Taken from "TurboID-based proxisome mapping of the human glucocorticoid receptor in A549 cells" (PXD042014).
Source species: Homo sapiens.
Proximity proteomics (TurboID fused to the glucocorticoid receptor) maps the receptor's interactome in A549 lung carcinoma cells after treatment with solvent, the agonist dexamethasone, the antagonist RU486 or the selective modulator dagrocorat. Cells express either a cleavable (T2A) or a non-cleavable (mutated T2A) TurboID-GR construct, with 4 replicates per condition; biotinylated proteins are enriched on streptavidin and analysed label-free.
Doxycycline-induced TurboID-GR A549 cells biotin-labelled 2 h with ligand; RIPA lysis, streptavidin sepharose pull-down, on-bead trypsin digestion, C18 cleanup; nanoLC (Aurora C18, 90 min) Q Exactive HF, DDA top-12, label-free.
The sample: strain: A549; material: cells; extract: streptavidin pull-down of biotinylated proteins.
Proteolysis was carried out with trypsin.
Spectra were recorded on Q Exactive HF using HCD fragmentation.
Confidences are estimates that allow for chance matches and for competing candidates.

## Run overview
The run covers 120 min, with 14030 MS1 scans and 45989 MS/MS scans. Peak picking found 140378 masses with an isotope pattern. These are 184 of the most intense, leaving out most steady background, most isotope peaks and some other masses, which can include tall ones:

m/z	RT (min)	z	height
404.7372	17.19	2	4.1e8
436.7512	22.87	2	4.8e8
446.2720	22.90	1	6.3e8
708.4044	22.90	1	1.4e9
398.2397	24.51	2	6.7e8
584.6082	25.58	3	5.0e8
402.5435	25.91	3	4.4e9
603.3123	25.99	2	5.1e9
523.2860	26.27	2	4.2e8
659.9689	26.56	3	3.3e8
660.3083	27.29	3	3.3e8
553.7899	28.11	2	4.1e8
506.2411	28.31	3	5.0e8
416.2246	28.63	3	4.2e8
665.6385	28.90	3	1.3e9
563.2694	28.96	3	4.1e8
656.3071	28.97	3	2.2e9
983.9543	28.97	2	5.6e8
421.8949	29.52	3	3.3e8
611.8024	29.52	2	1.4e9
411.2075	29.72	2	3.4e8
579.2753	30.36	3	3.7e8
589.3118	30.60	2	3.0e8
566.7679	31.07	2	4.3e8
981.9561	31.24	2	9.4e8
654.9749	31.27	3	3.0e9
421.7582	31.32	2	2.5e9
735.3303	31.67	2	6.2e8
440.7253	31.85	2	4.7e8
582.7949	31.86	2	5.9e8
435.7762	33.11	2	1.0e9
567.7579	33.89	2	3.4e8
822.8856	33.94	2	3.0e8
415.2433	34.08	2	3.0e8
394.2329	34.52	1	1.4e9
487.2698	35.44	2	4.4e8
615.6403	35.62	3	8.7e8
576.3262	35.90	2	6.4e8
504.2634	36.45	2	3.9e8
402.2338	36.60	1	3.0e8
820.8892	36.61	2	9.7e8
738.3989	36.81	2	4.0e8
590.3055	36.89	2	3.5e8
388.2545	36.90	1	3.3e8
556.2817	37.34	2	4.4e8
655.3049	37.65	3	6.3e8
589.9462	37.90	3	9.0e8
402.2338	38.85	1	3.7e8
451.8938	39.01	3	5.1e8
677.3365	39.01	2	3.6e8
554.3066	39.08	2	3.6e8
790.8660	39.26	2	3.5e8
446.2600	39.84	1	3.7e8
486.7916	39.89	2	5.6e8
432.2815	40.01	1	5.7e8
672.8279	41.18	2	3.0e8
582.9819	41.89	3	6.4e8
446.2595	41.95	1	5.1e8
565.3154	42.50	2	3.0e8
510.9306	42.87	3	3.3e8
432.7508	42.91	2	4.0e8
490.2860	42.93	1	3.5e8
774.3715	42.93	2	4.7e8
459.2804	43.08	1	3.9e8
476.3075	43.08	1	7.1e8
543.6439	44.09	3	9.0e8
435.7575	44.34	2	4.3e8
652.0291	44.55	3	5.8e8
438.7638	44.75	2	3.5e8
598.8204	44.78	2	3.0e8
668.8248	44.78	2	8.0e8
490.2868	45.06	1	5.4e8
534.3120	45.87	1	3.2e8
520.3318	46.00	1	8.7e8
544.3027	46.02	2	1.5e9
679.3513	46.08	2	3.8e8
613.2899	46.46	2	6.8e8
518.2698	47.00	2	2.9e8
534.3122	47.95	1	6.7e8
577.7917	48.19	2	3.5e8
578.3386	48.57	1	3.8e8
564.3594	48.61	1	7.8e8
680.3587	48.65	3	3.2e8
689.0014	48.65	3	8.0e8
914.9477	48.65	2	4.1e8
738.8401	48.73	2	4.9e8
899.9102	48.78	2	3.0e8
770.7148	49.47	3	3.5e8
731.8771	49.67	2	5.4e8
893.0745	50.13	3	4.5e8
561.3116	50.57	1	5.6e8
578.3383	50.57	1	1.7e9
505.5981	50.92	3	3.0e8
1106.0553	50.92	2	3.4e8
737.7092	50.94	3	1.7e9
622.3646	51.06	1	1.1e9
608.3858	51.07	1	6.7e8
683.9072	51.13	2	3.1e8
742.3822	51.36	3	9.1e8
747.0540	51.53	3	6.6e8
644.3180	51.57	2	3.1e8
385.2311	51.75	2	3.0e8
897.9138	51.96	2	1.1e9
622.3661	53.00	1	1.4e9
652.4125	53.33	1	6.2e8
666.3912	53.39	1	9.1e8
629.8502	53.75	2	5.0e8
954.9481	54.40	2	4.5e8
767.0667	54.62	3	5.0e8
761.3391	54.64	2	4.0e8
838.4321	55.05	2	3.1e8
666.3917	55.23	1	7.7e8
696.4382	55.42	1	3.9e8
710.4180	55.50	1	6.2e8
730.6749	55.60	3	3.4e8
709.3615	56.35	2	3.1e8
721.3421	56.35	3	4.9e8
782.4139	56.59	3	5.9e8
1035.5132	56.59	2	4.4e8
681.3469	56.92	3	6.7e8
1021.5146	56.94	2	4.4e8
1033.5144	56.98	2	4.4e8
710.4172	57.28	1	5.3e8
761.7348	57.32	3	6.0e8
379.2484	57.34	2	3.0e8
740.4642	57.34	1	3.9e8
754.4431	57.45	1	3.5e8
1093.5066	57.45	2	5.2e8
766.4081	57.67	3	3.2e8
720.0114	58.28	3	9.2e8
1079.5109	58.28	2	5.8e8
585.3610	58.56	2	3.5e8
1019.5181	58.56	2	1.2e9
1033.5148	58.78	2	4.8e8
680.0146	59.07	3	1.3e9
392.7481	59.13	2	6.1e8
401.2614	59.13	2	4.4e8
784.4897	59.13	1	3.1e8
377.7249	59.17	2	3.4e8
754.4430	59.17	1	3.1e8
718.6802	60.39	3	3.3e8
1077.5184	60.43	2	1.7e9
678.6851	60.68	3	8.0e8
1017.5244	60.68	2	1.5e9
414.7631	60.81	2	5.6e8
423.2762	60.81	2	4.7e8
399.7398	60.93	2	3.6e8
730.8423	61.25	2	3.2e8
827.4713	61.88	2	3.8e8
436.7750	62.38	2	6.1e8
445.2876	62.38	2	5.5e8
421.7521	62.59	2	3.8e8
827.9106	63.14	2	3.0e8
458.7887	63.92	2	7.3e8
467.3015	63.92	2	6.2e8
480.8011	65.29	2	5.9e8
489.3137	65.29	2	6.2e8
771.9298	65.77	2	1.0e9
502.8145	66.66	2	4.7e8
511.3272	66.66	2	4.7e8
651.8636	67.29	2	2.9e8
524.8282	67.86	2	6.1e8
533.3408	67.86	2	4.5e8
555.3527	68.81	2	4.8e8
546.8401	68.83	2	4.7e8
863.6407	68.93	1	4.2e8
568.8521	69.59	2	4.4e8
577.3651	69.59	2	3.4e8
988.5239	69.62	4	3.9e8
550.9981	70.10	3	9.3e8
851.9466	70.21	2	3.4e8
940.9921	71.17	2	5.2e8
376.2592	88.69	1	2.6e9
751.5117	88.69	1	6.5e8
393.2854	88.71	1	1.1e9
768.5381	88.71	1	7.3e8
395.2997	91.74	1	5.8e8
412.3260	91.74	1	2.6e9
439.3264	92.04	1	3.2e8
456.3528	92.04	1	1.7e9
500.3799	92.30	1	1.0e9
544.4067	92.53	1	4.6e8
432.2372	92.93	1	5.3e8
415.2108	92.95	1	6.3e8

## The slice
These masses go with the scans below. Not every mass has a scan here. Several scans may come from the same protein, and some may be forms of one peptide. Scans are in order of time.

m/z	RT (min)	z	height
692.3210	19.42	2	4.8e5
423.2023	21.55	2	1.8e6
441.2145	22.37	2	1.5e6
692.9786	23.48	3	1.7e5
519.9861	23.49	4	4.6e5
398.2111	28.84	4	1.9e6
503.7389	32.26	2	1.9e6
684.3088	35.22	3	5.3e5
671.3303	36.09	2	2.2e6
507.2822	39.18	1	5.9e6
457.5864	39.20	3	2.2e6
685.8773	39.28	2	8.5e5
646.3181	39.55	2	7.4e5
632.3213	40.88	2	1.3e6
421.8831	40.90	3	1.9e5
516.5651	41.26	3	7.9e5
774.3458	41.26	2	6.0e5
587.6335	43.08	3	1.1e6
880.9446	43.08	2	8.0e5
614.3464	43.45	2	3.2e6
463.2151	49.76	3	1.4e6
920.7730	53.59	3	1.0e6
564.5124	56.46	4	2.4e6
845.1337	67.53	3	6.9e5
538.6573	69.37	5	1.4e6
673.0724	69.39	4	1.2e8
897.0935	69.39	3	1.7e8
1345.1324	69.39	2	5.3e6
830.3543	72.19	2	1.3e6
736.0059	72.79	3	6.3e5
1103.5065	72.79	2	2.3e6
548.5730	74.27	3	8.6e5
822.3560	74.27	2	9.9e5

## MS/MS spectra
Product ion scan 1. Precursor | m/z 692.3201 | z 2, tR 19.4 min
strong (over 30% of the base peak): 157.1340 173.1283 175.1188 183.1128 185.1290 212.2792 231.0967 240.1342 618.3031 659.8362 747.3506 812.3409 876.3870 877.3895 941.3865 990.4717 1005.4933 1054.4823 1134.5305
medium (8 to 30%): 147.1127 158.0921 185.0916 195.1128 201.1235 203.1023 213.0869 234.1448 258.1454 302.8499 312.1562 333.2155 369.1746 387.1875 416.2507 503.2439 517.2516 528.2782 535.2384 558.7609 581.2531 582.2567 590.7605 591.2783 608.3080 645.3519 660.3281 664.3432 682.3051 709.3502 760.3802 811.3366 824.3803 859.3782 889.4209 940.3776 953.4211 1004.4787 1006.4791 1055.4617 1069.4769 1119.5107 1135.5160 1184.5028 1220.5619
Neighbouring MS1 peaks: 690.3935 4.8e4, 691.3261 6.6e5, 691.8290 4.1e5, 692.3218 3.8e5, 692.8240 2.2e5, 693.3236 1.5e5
Matched peaks: 147.1127 [y1+], 234.1448 [y2+], 333.2155 [y3+], 608.3080 [y5+], 709.3502 [y6+], 824.3803 [y7+], 953.4211 [y8+], 1054.4823 [y9+], 201.1235 [b2+], 416.2507 [y4-CH4SO+], 591.2783 [y5-NH3+], 645.3519 [y6-CH4SO+], 760.3802 [y7-CH4SO+], 889.4209 [y8-CH4SO+], 990.4717 [y9-CH4SO+], 1119.5107 [y10-CH4SO+], 1220.5619 [y11-CH4SO+], 183.1128 [b2-H2O+], 312.1562 [b3-H2O+], 173.1283 [a2+]
ID: VTETEDTQM[Oxidation]VSK, probability 0.99
Source protein: Microtubule-associated tumor suppressor 1 (MTUS1, Q9ULD2)

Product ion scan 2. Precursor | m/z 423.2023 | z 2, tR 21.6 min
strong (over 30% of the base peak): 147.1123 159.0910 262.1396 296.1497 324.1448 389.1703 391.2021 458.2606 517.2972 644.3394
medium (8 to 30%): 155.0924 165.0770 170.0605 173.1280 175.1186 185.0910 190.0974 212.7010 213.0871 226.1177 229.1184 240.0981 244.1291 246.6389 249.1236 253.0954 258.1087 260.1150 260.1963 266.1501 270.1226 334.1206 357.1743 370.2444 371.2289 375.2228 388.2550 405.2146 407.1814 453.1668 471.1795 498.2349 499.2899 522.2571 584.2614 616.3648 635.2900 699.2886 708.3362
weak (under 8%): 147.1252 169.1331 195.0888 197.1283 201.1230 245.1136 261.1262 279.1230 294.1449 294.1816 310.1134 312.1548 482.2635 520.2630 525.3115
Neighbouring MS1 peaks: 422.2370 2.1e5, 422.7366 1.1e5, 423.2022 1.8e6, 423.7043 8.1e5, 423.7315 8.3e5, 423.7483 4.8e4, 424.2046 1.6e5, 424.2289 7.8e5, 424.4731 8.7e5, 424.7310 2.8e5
Matched peaks: 147.1123 [y1+], 262.1396 [y2+], 375.2228 [y3+], 471.1795 [b4+], 584.2614 [b5+], 699.2886 [b6+], 244.1291 [y2-H2O+], 245.1136 [y2-NH3+], 453.1668 [b4-H2O+]
ID: VMHCLDK, probability 0.75
Source protein: Cullin-3 (CUL3, Q13618), if the peptide is right

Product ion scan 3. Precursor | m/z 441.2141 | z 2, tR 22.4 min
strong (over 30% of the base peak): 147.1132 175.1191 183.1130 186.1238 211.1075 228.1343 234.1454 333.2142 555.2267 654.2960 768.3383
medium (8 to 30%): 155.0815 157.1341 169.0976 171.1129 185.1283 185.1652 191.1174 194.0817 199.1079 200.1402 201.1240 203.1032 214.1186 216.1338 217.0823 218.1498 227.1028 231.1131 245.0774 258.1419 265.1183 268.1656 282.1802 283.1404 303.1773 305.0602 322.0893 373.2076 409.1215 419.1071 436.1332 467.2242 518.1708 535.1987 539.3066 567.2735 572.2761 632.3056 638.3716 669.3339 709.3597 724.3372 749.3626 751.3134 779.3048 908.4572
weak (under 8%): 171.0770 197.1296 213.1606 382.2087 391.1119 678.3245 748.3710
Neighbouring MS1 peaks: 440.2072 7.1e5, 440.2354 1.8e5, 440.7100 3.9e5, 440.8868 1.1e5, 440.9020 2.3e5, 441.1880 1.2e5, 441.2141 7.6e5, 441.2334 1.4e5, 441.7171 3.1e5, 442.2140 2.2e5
Matched peaks: 147.1132 [y1+], 234.1454 [y2+], 333.2142 [y3+], 555.2267 [y4+], 654.2960 [y5+], 768.3383 [y6+], 228.1343 [b2+], 216.1338 [y2-H2O+], 751.3134 [y6-NH3+], 211.1075 [b2-NH3+], 200.1402 [a2+], 186.1238 [internal NV-CO], 214.1186 [internal NV], 322.0893 [internal VC[Cysteinyl]], 391.1119 [internal C[Cysteinyl]VS-H2O], 409.1215 [internal C[Cysteinyl]VS], 436.1332 [internal NVC[Cysteinyl]], 535.1987 [internal NVC[Cysteinyl]V]
ID: LNVC[Cysteinyl]VSK, probability 0.90
Source protein: Heterogeneous nuclear ribonucleoprotein L (HNRNPL, P14866) (or a close relative)

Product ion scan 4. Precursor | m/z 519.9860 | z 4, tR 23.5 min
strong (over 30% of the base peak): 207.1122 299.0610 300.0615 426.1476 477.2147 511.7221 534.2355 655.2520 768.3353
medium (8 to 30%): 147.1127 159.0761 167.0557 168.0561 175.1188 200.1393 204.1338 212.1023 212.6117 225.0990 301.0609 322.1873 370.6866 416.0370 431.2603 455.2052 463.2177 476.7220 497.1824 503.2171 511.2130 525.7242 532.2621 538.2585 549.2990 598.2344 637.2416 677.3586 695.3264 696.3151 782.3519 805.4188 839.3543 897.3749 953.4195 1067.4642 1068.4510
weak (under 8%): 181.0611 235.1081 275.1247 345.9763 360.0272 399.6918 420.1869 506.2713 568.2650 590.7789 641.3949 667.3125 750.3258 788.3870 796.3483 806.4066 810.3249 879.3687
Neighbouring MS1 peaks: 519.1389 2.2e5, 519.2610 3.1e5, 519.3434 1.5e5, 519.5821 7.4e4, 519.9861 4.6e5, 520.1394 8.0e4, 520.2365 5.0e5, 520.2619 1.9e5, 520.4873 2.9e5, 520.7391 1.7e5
Matched peaks: 147.1127 [y1+], 204.1338 [y2+], 426.1476 [y3+], 497.1824 [y4+], 598.2344 [y5+], 655.2520 [y6+], 768.3353 [y7+], 897.3749 [y8+], 159.0761 [b2+], 532.2621 [b5+], 695.3264 [b6+], 782.3519 [b7+], 953.4195 [b9+], 477.2147 [b9++], 1067.4642 [b10+], 534.2355 [b10++], 590.7789 [b11++], 637.2416 [y6-H2O+], 750.3258 [y7-H2O+], 879.3687 [y8-H2O+], 525.7242 [b10-NH3++], 275.1247 [internal HH]
ID: TGVHHYSGNNIELGTAC[Cysteinyl]GK, probability 0.90
Source protein: Large ribosomal subunit protein eL30 (RPL30, P62888)

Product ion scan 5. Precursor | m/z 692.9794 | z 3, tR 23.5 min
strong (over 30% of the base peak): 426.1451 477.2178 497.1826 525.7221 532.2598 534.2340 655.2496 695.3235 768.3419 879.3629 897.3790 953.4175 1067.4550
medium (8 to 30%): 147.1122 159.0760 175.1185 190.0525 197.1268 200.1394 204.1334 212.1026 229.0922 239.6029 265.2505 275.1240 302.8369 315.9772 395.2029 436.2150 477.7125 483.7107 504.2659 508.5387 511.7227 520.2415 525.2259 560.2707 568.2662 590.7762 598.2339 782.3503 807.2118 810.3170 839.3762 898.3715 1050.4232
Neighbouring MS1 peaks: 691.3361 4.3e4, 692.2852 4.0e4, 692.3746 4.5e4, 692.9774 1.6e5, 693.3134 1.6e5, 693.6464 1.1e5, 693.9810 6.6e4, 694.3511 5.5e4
Same neutral mass as scan 4, in a different charge state and at about the same time. Shared peaks include that scan's y1+, y2+, y3+, y4+, y5+, y6+, y7+ and y8+.
Matched peaks: 147.1122 [y1+], 204.1334 [y2+], 426.1451 [y3+], 497.1826 [y4+], 598.2339 [y5+], 655.2496 [y6+], 768.3419 [y7+], 897.3790 [y8+], 159.0760 [b2+], 395.2029 [b4+], 532.2598 [b5+], 695.3235 [b6+], 782.3503 [b7+], 839.3762 [b8+], 953.4175 [b9+], 477.2178 [b9++], 1067.4550 [b10+], 534.2340 [b10++], 590.7762 [b11++], 879.3629 [y8-H2O+], 525.2259 [b10-H2O++], 525.7221 [b10-NH3++], 504.2659 [a5+], 229.0922 [internal NN], 275.1240 [internal HH]
ID: TGVHHYSGNNIELGTAC[Cysteinyl]GK, probability 0.90
Source protein: Large ribosomal subunit protein eL30 (RPL30, P62888)

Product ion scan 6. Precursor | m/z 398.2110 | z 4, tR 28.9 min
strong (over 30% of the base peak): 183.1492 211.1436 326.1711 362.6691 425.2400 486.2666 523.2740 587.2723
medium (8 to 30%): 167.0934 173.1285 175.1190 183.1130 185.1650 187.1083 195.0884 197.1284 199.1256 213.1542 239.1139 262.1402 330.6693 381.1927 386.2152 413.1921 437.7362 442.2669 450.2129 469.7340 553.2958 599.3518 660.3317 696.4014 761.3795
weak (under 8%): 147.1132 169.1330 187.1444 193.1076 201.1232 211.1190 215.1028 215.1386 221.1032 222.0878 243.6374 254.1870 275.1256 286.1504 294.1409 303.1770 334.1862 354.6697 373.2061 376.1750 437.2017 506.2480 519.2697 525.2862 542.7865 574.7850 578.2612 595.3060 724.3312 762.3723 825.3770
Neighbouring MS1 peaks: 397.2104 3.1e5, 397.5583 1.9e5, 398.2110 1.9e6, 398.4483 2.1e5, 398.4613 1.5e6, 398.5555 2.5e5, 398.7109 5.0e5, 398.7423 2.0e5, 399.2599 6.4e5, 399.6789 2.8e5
Matched peaks: 175.1190 [y1+], 303.1770 [y2+], 450.2129 [y3+], 587.2723 [y4+], 294.1409 [y4++], 724.3312 [y5+], 362.6691 [y5++], 825.3770 [y6+], 413.1921 [y6++], 469.7340 [y7++], 519.2697 [y8++], 211.1436 [b2+], 326.1711 [b3+], 425.2400 [b4+], 553.2958 [b5+], 286.1504 [y2-NH3+], 386.2152 [y3-CH4SO+], 523.2740 [y4-CH4SO+], 262.1402 [y4-CH4SO++], 660.3317 [y5-CH4SO+], 330.6693 [y5-CH4SO++], 761.3795 [y6-CH4SO+], 381.1927 [y6-CH4SO++], 437.7362 [y7-CH4SO++], 574.7850 [y9-NH3++], 183.1492 [a2+], 187.1083 [internal DV-CO], 187.1444 [internal IT-CO], 197.1284 [internal IT-H2O], 211.1190 [internal TH-CO], 215.1028 [internal DV], 215.1386 [internal IT], 221.1032 [internal TH-H2O], 239.1139 [internal TH], 275.1256 [internal HH], 376.1750 [internal THH], 442.2669 [internal QVIT]
ID: PIDVQVITHHM[Oxidation]QR, probability 0.99
Source protein: Actin-related protein 3 (ACTR3, P61158)

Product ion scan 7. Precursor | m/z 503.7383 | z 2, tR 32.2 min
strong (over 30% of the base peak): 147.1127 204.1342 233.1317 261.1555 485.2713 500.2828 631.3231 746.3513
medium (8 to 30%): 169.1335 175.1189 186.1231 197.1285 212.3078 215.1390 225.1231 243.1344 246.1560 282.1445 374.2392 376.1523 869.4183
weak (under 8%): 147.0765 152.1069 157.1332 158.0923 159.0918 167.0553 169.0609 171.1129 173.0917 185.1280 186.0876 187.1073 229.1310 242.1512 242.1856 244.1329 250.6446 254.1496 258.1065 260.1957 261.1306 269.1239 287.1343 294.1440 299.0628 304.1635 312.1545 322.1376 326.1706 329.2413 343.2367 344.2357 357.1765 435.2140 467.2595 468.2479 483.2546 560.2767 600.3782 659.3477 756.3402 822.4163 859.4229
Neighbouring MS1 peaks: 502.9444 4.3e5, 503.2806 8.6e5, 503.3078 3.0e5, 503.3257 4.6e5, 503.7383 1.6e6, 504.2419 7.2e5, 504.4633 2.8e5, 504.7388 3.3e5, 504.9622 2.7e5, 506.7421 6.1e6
Matched peaks: 175.1189 [y1+], 304.1635 [y2+], 500.2828 [y4+], 250.6446 [y4++], 631.3231 [y5+], 746.3513 [y6+], 261.1306 [b2+], 376.1523 [b3+], 158.0923 [y1-NH3+], 287.1343 [y2-NH3+], 483.2546 [y4-NH3+], 197.1285 [b2-CH4SO+], 312.1545 [b3-CH4SO+], 233.1317 [a2+], 326.1706 [internal PVE]
ID: M[Oxidation]IDMPVER, probability 0.99
Source protein: RNA-binding protein with serine-rich domain 1 (RNPS1, Q15287)

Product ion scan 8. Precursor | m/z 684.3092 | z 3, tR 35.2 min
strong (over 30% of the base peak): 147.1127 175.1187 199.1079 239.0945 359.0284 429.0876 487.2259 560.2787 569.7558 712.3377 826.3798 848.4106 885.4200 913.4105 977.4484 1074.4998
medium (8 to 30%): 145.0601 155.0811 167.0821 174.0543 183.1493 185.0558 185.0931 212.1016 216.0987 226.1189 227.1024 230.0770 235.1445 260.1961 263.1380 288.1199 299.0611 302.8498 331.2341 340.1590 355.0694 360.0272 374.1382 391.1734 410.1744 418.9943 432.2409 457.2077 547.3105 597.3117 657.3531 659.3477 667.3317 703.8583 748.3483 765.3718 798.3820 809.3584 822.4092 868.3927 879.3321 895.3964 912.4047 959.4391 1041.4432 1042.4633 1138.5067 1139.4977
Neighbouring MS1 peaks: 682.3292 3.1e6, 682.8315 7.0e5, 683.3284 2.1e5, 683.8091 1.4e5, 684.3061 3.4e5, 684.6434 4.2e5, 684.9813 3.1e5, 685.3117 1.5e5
Matched peaks: 147.1127 [y1+], 260.1961 [y2+], 331.2341 [y3+], 547.3105 [y5+], 765.3718 [y6+], 912.4047 [y7+], 1041.4432 [y8+], 1138.5067 [y9+], 569.7558 [y9++], 230.0770 [b2+], 487.2259 [b4+], 712.3377 [b7+], 826.3798 [b8+], 913.4105 [b9+], 457.2077 [b9++], 1139.4977 [b11+], 748.3483 [y6-NH3+], 848.4106 [y7-CH4SO+], 959.4391 [y17-H2O++], 809.3584 [b8-NH3+], 895.3964 [b9-H2O+], 798.3820 [a8+], 885.4200 [a9+], 226.1189 [internal PGA], 288.1199 [internal SEA], 340.1590 [internal PGAN], 374.1382 [internal PEM[Oxidation]]
ID: DNTRPGANSPEM[Oxidation]W[Dioxidation]SEAIK, probability 0.90
Source protein: ATP-dependent RNA helicase DDX1 (DDX1, Q92499)

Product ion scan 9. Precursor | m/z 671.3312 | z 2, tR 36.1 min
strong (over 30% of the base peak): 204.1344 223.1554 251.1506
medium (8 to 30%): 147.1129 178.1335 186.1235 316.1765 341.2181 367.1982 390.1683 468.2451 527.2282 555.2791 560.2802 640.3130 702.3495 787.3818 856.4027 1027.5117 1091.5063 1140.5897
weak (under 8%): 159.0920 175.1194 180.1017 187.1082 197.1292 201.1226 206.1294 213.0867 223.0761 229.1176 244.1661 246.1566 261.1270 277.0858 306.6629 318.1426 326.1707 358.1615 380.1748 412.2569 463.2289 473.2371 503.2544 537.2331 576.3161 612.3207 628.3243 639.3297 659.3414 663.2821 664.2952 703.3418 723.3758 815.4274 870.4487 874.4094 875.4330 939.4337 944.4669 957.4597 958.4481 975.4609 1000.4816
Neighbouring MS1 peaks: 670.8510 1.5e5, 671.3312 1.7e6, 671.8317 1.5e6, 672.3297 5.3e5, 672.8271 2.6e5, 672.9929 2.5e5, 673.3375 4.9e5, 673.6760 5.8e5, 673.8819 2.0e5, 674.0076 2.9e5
Matched peaks: 147.1129 [y1+], 204.1344 [y2+], 367.1982 [y3+], 468.2451 [y4+], 555.2791 [y5+], 702.3495 [y6+], 815.4274 [y7+], 944.4669 [y8+], 1091.5063 [y9+], 251.1506 [b2+], 527.2282 [b4+], 640.3130 [b5+], 787.3818 [b6+], 874.4094 [b7+], 975.4609 [b8+], 186.1235 [y2-H2O+], 187.1082 [y2-NH3+], 1027.5117 [y9-CH4SO+], 1140.5897 [y10-CH4SO+], 380.1748 [b3-H2O+], 463.2289 [b4-CH4SO+], 576.3161 [b5-CH4SO+], 856.4027 [b7-H2O+], 223.1554 [a2+], 612.3207 [a5+], 639.3297 [p-CH4SO++], 261.1270 [internal IM[Oxidation]], 277.0858 [internal M[Oxidation]E], 390.1683 [internal IM[Oxidation]E], 503.2544 [internal IM[Oxidation]EI]
ID: HIM[Oxidation]EIFSTYGK, probability 0.99
Source protein: RNA-binding protein with serine-rich domain 1 (RNPS1, Q15287)

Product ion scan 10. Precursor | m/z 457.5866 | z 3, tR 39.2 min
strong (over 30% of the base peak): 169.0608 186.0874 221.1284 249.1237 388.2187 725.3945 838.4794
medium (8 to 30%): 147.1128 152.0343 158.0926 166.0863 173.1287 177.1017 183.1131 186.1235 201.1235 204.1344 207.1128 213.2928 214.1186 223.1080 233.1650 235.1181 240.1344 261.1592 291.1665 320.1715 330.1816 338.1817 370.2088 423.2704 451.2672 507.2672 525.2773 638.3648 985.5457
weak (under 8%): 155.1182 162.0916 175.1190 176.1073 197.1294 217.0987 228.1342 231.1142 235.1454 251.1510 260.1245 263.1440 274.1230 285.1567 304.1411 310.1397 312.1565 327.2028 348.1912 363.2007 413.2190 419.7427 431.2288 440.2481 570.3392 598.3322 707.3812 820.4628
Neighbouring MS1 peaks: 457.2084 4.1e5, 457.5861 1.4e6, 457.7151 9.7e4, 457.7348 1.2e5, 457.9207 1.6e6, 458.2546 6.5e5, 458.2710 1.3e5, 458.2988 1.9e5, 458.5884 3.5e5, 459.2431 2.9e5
Matched peaks: 147.1128 [y1+], 204.1344 [y2+], 291.1665 [y3+], 388.2187 [y4+], 525.2773 [y5+], 263.1440 [y5++], 638.3648 [y6+], 725.3945 [y7+], 363.2007 [y7++], 838.4794 [y8+], 419.7427 [y8++], 985.5457 [y9+], 186.0874 [b2+], 285.1567 [b3+], 186.1235 [y2-H2O+], 370.2088 [y4-H2O+], 507.2672 [y5-H2O+], 707.3812 [y7-H2O+], 820.4628 [y8-H2O+], 169.0608 [b2-NH3+], 158.0926 [a2+], 173.1287 [internal VT-CO], 183.1131 [internal VT-H2O], 201.1235 [internal VT], 221.1284 [internal TF-CO], 228.1342 [internal QV], 231.1142 [internal TF-H2O], 233.1650 [internal FL-CO], 235.1181 [internal HP], 249.1237 [internal TF], 251.1510 [internal IH], 261.1592 [internal FL], 320.1715 [internal SIH-H2O], 330.1816 [internal VTF-H2O], 338.1817 [internal SIH], 348.1912 [internal VTF], 451.2672 [internal LSIH]
ID: GQVTFLSIHPSGK, probability 0.99
Source protein: p21-activated protein kinase-interacting protein 1 (PAK1IP1, Q9NWT1)

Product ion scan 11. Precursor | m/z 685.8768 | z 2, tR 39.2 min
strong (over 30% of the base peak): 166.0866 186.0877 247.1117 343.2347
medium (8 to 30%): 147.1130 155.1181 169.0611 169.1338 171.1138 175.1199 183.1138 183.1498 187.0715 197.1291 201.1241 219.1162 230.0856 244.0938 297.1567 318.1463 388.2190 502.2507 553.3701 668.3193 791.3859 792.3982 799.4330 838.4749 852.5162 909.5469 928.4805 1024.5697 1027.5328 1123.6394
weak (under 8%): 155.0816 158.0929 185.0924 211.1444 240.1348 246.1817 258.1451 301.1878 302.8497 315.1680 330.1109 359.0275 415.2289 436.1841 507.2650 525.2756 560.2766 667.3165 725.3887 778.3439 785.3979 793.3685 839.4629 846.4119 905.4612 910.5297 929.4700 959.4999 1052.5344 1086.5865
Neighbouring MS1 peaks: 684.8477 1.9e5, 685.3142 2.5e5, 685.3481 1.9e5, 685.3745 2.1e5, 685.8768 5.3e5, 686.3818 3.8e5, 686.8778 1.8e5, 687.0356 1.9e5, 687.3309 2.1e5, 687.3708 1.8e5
Same neutral mass as scan 10, in a different charge state and at about the same time. Shared peaks include scan 10's b2+, y1+, y4+, y5+, y7+ and y8+.
Matched peaks: 147.1130 [y1+], 388.2190 [y4+], 525.2756 [y5+], 725.3887 [y7+], 838.4749 [y8+], 1086.5865 [y10+], 186.0877 [b2+], 507.2650 [y5-H2O+], 169.0611 [b2-NH3+], 158.0929 [a2+]
ID: GQVTFLSIHPSGK, probability 0.99
Source protein: p21-activated protein kinase-interacting protein 1 (PAK1IP1, Q9NWT1)

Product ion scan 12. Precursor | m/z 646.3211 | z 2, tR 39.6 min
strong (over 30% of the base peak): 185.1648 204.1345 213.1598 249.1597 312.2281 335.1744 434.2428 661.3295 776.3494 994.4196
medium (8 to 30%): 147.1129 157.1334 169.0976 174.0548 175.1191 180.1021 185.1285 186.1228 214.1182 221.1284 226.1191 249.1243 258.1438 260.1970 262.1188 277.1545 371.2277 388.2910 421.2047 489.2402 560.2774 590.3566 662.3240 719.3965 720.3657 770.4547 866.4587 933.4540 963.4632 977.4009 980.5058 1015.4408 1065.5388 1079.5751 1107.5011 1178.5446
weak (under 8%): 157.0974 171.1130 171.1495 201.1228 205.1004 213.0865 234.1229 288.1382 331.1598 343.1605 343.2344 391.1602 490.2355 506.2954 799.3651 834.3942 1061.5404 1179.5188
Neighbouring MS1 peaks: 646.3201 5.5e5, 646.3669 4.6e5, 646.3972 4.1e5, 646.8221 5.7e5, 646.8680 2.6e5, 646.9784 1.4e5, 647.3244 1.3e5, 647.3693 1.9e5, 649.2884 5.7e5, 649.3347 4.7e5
Matched peaks: 175.1191 [y1+], 489.2402 [y4+], 560.2774 [y5+], 661.3295 [y6+], 776.3494 [y7+], 994.4196 [y8+], 1107.5011 [y9+], 1178.5446 [y10+], 185.1285 [b2+], 977.4009 [y8-NH3+], 157.1334 [a2+]
ID: LAIW[Dioxidation]DTAGQER, probability 0.90
Source protein: Ras-related protein Rab-18 (RAB18, Q9NP72) (or a close relative)

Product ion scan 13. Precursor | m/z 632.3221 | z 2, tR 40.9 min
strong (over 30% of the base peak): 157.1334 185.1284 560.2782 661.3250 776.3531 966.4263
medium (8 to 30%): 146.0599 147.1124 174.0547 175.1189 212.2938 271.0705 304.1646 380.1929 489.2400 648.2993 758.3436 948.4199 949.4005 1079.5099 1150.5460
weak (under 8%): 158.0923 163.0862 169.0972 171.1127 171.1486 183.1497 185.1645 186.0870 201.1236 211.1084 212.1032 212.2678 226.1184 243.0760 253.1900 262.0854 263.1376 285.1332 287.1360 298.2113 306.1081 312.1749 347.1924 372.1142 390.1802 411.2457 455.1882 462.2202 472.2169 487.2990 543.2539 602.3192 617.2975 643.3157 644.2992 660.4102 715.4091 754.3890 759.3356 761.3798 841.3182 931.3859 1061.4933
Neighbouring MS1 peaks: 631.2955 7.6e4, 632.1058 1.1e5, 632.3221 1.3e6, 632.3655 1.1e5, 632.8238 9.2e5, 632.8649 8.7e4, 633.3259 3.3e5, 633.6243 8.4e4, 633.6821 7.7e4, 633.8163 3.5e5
Against scan 12, the neutral mass is about 28.00 Da lighter. Recurring here: scan 12's b2+, y1+, y4+, y5+, y6+ and y7+. Moved by the same mass: scan 12's y8+ to 966.4263, y9+ to 1079.5099, y10+ to 1150.5460.
Matched peaks: 175.1189 [y1+], 304.1646 [y2+], 489.2400 [y4+], 560.2782 [y5+], 661.3250 [y6+], 776.3531 [y7+], 966.4263 [y8+], 1079.5099 [y9+], 1150.5460 [y10+], 185.1284 [b2+], 298.2113 [b3+], 158.0923 [y1-NH3+], 287.1360 [y2-NH3+], 472.2169 [y4-NH3+], 543.2539 [y5-NH3+], 643.3157 [y6-H2O+], 644.2992 [y6-NH3+], 758.3436 [y7-H2O+], 948.4199 [y8-H2O+], 949.4005 [y8-NH3+], 1061.4933 [y9-H2O+], 157.1334 [a2+], 186.0870 [internal GQ], 306.1081 [internal W[Trp->Kynurenin]D]
ID: LAIW[Trp->Kynurenin]DTAGQER, probability 0.90
Source protein: Ras-related protein Rab-18 (RAB18, Q9NP72) (or a close relative)

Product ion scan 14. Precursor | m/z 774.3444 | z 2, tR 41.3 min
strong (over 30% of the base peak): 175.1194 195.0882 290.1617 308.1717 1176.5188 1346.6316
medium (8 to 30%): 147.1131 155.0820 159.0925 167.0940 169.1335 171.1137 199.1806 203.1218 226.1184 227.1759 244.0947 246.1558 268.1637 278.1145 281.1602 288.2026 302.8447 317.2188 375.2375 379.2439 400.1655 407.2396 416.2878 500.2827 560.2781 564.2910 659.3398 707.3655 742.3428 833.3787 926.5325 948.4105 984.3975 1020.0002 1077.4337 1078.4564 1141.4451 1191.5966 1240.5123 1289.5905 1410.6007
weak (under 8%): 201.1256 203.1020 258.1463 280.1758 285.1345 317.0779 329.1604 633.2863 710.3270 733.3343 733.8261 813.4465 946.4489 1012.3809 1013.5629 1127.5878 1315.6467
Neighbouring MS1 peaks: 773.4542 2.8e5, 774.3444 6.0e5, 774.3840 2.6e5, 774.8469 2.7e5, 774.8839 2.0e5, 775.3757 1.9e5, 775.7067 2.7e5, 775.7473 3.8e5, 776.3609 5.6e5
Matched peaks: 175.1194 [y1+], 564.2910 [y4+], 1141.4451 [y8+], 1240.5123 [y9+], 1410.6007 [y11+], 195.0882 [b2+], 308.1717 [b3+], 407.2396 [b4+], 984.3975 [b8+], 500.2827 [y4-CH4SO+], 833.3787 [y6-CH4SO+], 948.4105 [y7-CH4SO+], 1176.5188 [y9-CH4SO+], 1289.5905 [y10-CH4SO+], 290.1617 [b3-H2O+], 167.0940 [a2+], 280.1758 [a3+], 379.2439 [a4+], 742.3428 [p-CH4SO++], 159.0925 [imm W]
ID: HGIVEDW[Dioxidation]DLM[Oxidation]ER, probability 0.85
Source protein: Actin-related protein 3 (ACTR3, P61158)

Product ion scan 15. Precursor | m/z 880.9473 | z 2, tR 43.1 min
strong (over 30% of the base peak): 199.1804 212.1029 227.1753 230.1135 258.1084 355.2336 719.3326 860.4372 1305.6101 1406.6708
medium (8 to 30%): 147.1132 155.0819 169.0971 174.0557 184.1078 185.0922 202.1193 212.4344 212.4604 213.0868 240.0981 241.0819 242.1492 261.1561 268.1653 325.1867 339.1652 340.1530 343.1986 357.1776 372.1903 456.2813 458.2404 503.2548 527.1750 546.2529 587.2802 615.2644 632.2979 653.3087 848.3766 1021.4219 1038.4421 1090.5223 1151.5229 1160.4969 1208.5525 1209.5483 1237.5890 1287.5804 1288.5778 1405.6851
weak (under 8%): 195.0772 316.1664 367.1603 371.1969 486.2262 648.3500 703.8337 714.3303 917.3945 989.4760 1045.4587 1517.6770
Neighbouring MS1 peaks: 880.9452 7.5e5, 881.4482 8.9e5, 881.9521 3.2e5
Matched peaks: 147.1132 [y1+], 261.1561 [y2+], 503.2548 [y4+], 632.2979 [y5+], 719.3326 [y6+], 848.3766 [y7+], 1038.4421 [y8+], 1151.5229 [y9+], 1208.5525 [y10+], 1305.6101 [y11+], 653.3087 [y11++], 1406.6708 [y12+], 703.8337 [y12++], 227.1753 [b2+], 355.2336 [b3+], 456.2813 [b4+], 372.1903 [y3-NH3+], 486.2262 [y4-NH3+], 615.2644 [y5-NH3+], 1021.4219 [y8-NH3+], 1287.5804 [y11-H2O+], 1288.5778 [y11-NH3+], 1517.6770 [y13-NH3+], 199.1804 [a2+], 155.0819 [internal PG], 202.1193 [internal QT-CO], 212.1029 [internal QT-H2O], 230.1135 [internal QT], 242.1492 [internal IQ], 268.1653 [internal PGL], 325.1867 [internal IQT-H2O], 343.1986 [internal IQT], 458.2404 [internal PGLW[Trp->Kynurenin]], 587.2802 [internal PGLW[Trp->Kynurenin]E], 1209.5483 [y10+ isotope]
ID: IIQTPGLW[Trp->Kynurenin]ESENQNK, probability 0.90
Source protein: Ras-related protein Rab-18 (RAB18, Q9NP72)

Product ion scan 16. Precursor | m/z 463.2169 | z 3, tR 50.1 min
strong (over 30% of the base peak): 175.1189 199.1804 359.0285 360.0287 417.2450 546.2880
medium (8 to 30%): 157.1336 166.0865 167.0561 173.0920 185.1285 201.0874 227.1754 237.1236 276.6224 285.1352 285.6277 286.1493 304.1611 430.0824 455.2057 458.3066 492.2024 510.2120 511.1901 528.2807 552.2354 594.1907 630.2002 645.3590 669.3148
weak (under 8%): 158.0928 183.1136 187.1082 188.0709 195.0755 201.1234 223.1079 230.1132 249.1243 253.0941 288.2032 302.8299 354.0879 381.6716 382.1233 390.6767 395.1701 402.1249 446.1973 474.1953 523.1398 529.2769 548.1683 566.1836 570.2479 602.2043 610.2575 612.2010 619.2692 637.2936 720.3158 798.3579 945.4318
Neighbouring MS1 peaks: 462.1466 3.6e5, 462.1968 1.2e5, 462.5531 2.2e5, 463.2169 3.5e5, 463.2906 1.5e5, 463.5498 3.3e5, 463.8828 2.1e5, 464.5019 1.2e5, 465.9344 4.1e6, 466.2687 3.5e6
Matched peaks: 175.1189 [y1+], 304.1611 [y2+], 417.2450 [y3+], 570.2479 [y4+], 285.6277 [y4++], 669.3148 [y5+], 798.3579 [y6+], 945.4318 [y7+], 185.1285 [b2+], 158.0928 [y1-NH3+], 286.1493 [y2-H2O+], 552.2354 [y4-H2O+], 276.6224 [y4-H2O++], 390.6767 [y6-H2O++], 157.1336 [a2+]
ID: IAEEFEVELER plus an aluminium ion in place of three protons (+23.958 Da), site not determined, probability 0.90
Source protein: Pyruvate carboxylase, mitochondrial (PC, P11498)

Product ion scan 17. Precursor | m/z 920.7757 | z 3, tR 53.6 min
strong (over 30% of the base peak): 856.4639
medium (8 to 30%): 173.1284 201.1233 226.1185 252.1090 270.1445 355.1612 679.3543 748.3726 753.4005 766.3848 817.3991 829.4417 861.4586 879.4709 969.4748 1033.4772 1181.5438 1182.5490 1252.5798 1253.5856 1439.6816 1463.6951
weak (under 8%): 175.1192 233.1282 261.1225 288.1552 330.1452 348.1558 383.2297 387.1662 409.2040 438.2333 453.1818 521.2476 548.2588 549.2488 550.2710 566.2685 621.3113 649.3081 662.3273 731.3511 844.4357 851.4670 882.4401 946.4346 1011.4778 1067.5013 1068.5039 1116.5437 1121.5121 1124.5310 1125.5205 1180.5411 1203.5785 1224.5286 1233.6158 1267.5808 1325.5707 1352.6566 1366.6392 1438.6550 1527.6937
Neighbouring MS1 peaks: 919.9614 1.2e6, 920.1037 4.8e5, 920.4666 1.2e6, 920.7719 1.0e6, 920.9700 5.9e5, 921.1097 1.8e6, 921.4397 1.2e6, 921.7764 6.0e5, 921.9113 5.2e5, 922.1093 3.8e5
Matched peaks: 175.1192 [y1+], 521.2476 [y4+], 649.3081 [y5+], 817.3991 [y7+], 409.2040 [y7++], 946.4346 [y8+], 1033.4772 [y9+], 1180.5411 [y10+], 1267.5808 [y11+], 1527.6937 [y13+], 252.1090 [b2+], 453.1818 [b4+], 566.2685 [b5+], 679.3543 [b6+], 766.3848 [b7+], 879.4709 [b8+], 1233.6158 [b11+], 753.4005 [y7-CH4SO+], 882.4401 [y8-CH4SO+], 969.4748 [y9-CH4SO+], 1116.5437 [y10-CH4SO+], 1203.5785 [y11-CH4SO+], 1366.6392 [y12-CH4SO+], 1463.6951 [y13-CH4SO+], 548.2588 [b5-H2O+], 549.2488 [b5-NH3+], 662.3273 [b6-NH3+], 748.3726 [b7-H2O+], 861.4586 [b8-H2O+], 330.1452 [internal PYS-H2O], 348.1558 [internal PYS], 355.1612 [internal PQE]
ID: NHNSLLSLPQEPYSFSEPAQQAM[Oxidation]R, probability 0.99
Source protein: Lysosomal alpha-glucosidase (GAA, P10253)
Likely co-fragmented peptide: SISISVAGGGGGFGAAGGFGGR, charge 2, m/z 919.96; its peaks: 201.1233 [b2+], 288.1552 [b3+], 550.2710 [y6+], 621.3113 [y7+], 829.4417 [b10+], 1067.5013 [y13+], 1124.5310 [y14+], 1181.5438 [y15+], 1252.5798 [y16+]

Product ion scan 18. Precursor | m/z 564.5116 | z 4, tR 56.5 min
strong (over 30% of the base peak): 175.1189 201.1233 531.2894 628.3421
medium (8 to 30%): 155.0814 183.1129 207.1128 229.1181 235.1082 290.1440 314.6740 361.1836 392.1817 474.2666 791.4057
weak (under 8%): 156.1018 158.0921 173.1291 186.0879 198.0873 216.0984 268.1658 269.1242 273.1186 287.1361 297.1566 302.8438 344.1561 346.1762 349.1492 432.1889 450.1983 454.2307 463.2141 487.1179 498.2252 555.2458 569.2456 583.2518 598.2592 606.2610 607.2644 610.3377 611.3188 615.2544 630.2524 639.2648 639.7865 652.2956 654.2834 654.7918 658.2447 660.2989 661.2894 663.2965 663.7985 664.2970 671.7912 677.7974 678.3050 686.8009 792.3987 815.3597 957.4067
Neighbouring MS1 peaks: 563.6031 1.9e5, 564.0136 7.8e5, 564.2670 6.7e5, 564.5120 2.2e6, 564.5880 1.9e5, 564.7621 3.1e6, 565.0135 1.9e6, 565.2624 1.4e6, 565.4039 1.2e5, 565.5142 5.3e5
Matched peaks: -
ID: not identified

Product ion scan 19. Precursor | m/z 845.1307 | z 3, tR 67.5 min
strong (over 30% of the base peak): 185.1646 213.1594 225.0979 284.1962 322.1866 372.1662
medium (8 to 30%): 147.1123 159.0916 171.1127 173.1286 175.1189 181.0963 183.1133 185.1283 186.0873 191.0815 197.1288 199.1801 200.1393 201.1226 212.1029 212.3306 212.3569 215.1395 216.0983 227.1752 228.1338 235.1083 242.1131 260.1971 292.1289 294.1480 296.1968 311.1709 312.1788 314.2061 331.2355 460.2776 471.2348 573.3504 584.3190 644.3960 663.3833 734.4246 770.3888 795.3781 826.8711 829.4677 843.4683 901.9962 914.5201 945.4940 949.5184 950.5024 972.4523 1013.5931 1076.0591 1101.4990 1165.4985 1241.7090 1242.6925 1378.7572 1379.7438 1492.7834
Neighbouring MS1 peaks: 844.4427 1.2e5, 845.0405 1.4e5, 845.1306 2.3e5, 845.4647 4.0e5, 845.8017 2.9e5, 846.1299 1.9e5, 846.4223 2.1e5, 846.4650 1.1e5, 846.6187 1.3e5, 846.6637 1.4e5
Matched peaks: 147.1123 [y1+], 260.1971 [y2+], 331.2355 [y3+], 460.2776 [y4+], 573.3504 [y5+], 644.3960 [y6+], 829.4677 [y8+], 1241.7090 [y12+], 1378.7572 [y13+], 1492.7834 [y14+], 901.9962 [y17++], 1076.0591 [y21++], 213.1594 [b2+], 284.1962 [b3+], 945.4940 [b19++], 314.2061 [y3-NH3+], 185.1646 [a2+], 228.1338 [internal AVG], 292.1289 [internal GFS], 311.1709 [internal PNV]
ID: LVAVGGFSPNVNHGELLNAAIEALK, probability 0.99
Source protein: CDKN2A-interacting protein (CDKN2AIP, Q9NXV6)

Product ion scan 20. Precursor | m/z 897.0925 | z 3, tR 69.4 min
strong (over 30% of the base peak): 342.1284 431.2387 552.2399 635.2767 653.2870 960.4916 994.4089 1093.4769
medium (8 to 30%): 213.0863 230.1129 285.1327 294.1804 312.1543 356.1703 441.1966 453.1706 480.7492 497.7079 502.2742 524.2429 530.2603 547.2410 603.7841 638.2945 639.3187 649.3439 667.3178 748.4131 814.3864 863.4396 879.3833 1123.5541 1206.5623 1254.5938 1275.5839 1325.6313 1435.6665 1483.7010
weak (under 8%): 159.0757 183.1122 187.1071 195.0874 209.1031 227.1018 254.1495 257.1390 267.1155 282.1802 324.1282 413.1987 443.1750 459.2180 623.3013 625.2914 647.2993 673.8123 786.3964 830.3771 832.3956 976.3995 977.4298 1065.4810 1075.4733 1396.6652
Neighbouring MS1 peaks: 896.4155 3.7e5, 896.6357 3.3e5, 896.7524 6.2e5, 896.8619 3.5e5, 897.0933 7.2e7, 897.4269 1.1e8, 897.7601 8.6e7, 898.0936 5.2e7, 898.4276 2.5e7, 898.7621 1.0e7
Matched peaks: 294.1804 [y2+], 431.2387 [y3+], 502.2742 [y4+], 649.3439 [y5+], 748.4131 [y6+], 863.4396 [y7+], 960.4916 [y8+], 480.7492 [y8++], 1123.5541 [y9+], 1254.5938 [y10+], 1325.6313 [y11+], 1396.6652 [y12+], 1483.7010 [y13+], 832.3956 [y22+++], 195.0874 [b2+], 324.1282 [b3+], 453.1706 [b4+], 552.2399 [b5+], 653.2870 [b6+], 879.3833 [b8+], 994.4089 [b9+], 497.7079 [b9++], 1093.4769 [b10+], 547.2410 [b10++], 1206.5623 [b11+], 603.7841 [b11++], 647.2993 [b12++], 1435.6665 [b14+], 635.2767 [b6-H2O+], 976.3995 [b9-H2O+], 1075.4733 [b10-H2O+], 1275.5839 [b12-H2O+], 638.2945 [b12-H2O++], 673.8123 [b13-H2O++], 524.2429 [a5+], 625.2914 [a6+], 1065.4810 [a10+], 159.0757 [internal SA], 209.1031 [internal AH], 213.0863 [internal PD], 227.1018 [internal PE], 230.1129 [internal SAA], 257.1390 [internal HF-CO], 285.1327 [internal HF], 312.1543 [internal PDV], 342.1284 [internal PED], 356.1703 [internal FAH], 441.1966 [internal PEDV], 443.1750 [internal TPED], 530.2603 [internal PDVFA], 667.3178 [internal PDVFAH]
ID: HGEEVTPEDVLSAAMYPDVFAHFK, probability 0.99
Source protein: Pyruvate carboxylase, mitochondrial (PC, P11498)

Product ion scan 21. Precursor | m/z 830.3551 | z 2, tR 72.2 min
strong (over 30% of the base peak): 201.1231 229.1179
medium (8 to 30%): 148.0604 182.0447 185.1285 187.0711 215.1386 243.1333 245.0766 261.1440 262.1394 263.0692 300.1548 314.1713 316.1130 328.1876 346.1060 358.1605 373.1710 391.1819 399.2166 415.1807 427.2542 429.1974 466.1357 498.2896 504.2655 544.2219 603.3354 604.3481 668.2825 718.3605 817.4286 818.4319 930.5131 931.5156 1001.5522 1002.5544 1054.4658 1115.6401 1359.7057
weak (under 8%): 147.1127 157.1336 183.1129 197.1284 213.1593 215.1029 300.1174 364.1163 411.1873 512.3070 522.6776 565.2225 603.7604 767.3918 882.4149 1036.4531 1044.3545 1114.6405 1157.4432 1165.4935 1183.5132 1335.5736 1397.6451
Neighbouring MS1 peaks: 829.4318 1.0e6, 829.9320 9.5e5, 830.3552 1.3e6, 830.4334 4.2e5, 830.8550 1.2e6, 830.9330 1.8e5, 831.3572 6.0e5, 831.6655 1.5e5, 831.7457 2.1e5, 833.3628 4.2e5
Matched peaks: 148.0604 [y1+], 261.1440 [y2+], 882.4149 [y7+], 1054.4658 [y9+], 1183.5132 [y10+], 1397.6451 [y12+], 263.0692 [b2+], 364.1163 [b3+], 1044.3545 [b9+], 1157.4432 [b10+], 243.1333 [y2-H2O+], 1036.4531 [y9-H2O+], 1165.4935 [y10-H2O+], 300.1174 [b3-CH4SO+], 346.1060 [b3-H2O+], 1335.5736 [b12-CH4SO+]
ID: DM[Oxidation]TLEGDDLILEIE plus a calcium ion in place of two protons (+37.947 Da), site not determined, probability 0.40
Source protein: Pyruvate carboxylase, mitochondrial (PC, P11498), if the peptide is right

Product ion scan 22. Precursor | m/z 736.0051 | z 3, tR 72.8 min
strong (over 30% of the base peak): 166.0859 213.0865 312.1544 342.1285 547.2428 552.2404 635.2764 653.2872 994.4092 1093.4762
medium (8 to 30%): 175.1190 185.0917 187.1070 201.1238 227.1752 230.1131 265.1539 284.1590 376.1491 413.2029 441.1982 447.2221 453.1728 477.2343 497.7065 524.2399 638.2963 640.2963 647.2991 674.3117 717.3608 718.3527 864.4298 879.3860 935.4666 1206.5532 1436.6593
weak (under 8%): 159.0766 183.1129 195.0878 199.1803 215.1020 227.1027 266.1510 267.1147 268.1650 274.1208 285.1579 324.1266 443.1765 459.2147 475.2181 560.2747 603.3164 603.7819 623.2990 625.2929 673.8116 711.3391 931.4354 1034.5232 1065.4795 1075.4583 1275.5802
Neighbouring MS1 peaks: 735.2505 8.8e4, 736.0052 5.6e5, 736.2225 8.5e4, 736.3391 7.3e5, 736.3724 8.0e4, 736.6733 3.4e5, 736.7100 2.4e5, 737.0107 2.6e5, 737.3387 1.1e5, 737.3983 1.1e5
Against scan 20, this peptide measures about 483.26 Da lighter. Recurring here: that scan's b8+, b9+, b9++, b10+, b10++, b11+, b11++ and b12++. Shifted by that mass: that scan's y5+ to 166.0859 (y1+ here), y6+ to 265.1539 (y2+ here), y8+ to 477.2343 (y4+ here), y9+ to 640.2963 (y5+ here).
Matched peaks: 166.0859 [y1+], 265.1539 [y2+], 477.2343 [y4+], 640.2963 [y5+], 195.0878 [b2+], 324.1266 [b3+], 453.1728 [b4+], 552.2404 [b5+], 653.2872 [b6+], 879.3860 [b8+], 994.4092 [b9+], 497.7065 [b9++], 1093.4762 [b10+], 547.2428 [b10++], 1206.5532 [b11+], 603.7819 [b11++], 647.2991 [b12++], 635.2764 [b6-H2O+], 1075.4583 [b10-H2O+], 1275.5802 [b12-H2O+], 638.2963 [b12-H2O++], 673.8116 [b13-H2O++], 625.2929 [a6+], 1065.4795 [a10+], 159.0766 [internal SA], 183.1129 [internal VT-H2O], 185.0917 [internal PD-CO], 187.1070 [internal DV-CO], 201.1238 [internal VT], 213.0865 [internal PD], 215.1020 [internal DV], 227.1027 [internal PE], 230.1131 [internal SAA], 274.1208 [internal AAM], 312.1544 [internal PDV], 342.1285 [internal PED], 376.1491 [internal YPD], 441.1982 [internal PEDV], 443.1765 [internal TPED], 475.2181 [internal YPDV], 674.3117 [b13-H2O++ isotope]
ID: HGEEVTPEDVLSAAMYPDVF, probability 0.99
Source protein: Pyruvate carboxylase, mitochondrial (PC, P11498)

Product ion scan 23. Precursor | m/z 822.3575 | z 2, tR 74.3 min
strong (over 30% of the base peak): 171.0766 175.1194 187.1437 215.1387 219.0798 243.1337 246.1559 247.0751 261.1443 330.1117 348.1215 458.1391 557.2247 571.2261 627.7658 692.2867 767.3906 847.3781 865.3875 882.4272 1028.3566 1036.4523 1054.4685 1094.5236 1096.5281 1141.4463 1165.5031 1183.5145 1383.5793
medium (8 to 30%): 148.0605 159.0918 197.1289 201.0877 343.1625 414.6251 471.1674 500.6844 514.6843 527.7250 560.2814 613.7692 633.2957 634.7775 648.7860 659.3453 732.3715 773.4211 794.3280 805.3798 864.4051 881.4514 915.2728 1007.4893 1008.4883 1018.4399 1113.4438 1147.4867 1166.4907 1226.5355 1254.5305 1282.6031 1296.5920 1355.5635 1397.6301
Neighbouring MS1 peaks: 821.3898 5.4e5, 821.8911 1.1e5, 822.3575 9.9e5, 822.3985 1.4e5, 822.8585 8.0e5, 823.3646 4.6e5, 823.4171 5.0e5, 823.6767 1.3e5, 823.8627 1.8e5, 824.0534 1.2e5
Matched peaks: 148.0605 [y1+], 261.1443 [y2+], 1054.4685 [y9+], 1183.5145 [y10+], 1296.5920 [y11+], 1397.6301 [y12+], 247.0751 [b2+], 348.1215 [b3+], 915.2728 [b8+], 1028.3566 [b9+], 1141.4463 [b10+], 1254.5305 [b11+], 1383.5793 [b12+], 243.1337 [y2-H2O+], 1036.4523 [y9-H2O+], 1165.5031 [y10-H2O+], 330.1117 [b3-H2O+], 219.0798 [a2+], 1113.4438 [a10+], 1226.5355 [a11+], 187.1437 [internal TL-CO], 197.1289 [internal TL-H2O], 215.1387 [internal TL]
ID: DMTLEGDDLILEIE, carrying a calcium ion in place of two protons (+37.947 Da) at an undetermined site, probability 0.90
Source protein: Pyruvate carboxylase, mitochondrial (PC, P11498)

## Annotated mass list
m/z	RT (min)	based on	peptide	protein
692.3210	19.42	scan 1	VTETEDTQM[Oxidation]VSK	MTUS1
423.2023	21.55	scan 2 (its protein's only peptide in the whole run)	VMHCLDK (uncertain)	CUL3, if the peptide is right (rests on one peptide)
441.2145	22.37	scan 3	LNVC[Cysteinyl]VSK	HNRNPL (or a close relative)
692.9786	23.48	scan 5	TGVHHYSGNNIELGTAC[Cysteinyl]GK	RPL30
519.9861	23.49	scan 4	TGVHHYSGNNIELGTAC[Cysteinyl]GK	RPL30
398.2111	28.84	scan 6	PIDVQVITHHM[Oxidation]QR	ACTR3
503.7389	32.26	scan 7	M[Oxidation]IDMPVER	RNPS1
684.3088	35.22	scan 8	DNTRPGANSPEM[Oxidation]W[Dioxidation]SEAIK	DDX1
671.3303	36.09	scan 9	HIM[Oxidation]EIFSTYGK	RNPS1
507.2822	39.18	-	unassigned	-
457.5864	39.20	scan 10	GQVTFLSIHPSGK	PAK1IP1
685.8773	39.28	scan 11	GQVTFLSIHPSGK	PAK1IP1
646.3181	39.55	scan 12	LAIW[Dioxidation]DTAGQER	RAB18 (or a close relative)
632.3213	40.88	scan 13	LAIW[Trp->Kynurenin]DTAGQER	RAB18 (or a close relative)
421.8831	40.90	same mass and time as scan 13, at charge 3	LAIW[Trp->Kynurenin]DTAGQER	RAB18 (or a close relative)
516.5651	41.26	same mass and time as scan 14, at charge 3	HGIVEDW[Dioxidation]DLM[Oxidation]ER	ACTR3
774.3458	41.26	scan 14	HGIVEDW[Dioxidation]DLM[Oxidation]ER	ACTR3
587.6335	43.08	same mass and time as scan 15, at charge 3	IIQTPGLW[Trp->Kynurenin]ESENQNK	RAB18
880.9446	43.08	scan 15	IIQTPGLW[Trp->Kynurenin]ESENQNK	RAB18
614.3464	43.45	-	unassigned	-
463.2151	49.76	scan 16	IAEEFEVELER and an aluminium ion in place of three protons (+23.958 Da), position not fixed by the fragments	PC
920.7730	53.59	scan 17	NHNSLLSLPQEPYSFSEPAQQAM[Oxidation]R	GAA
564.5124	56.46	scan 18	unassigned	-
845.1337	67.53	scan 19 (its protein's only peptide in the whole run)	LVAVGGFSPNVNHGELLNAAIEALK	CDKN2AIP (rests on one peptide)
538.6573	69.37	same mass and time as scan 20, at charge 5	HGEEVTPEDVLSAAMYPDVFAHFK	PC
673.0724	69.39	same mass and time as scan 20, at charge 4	HGEEVTPEDVLSAAMYPDVFAHFK	PC
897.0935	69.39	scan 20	HGEEVTPEDVLSAAMYPDVFAHFK	PC
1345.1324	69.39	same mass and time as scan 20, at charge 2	HGEEVTPEDVLSAAMYPDVFAHFK	PC
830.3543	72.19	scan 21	DM[Oxidation]TLEGDDLILEIE plus a calcium ion in place of two protons (+37.947 Da), site not determined (only a guess)	PC, if the peptide is right
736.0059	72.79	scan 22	HGEEVTPEDVLSAAMYPDVF	PC
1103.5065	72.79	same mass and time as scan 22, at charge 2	HGEEVTPEDVLSAAMYPDVF	PC
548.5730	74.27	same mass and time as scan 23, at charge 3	DMTLEGDDLILEIE plus a calcium ion in place of two protons (+37.947 Da), site not determined	PC
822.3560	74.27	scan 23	DMTLEGDDLILEIE + a calcium ion in place of two protons (+37.947 Da) (site open)	PC

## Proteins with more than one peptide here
- Scans 6 and 14: 2 peptides of Actin-related protein 3 (ACTR3, P61158). These scans cover residues 80-91 and 362-374 of its 418 residues.
- Scans 7 and 9: 2 peptides of RNA-binding protein with serine-rich domain 1 (RNPS1, Q15287). These scans cover residues 176-186 and 189-196 of its 305 residues.
- Scans 12, 13 and 15: 2 peptides of Ras-related protein Rab-18 (RAB18, Q9NP72). These scans cover residues 59-69 and 169-183 of its 206 residues. 1 of the peptides could also come from a close relative.
- Scans 16, 20, 22 and 23: 4 peptides of Pyruvate carboxylase, mitochondrial (PC, P11498). These scans cover residues 998-1021, 1044-1054 and 1165-1178 of its 1178 residues. Scan 21 may belong here too.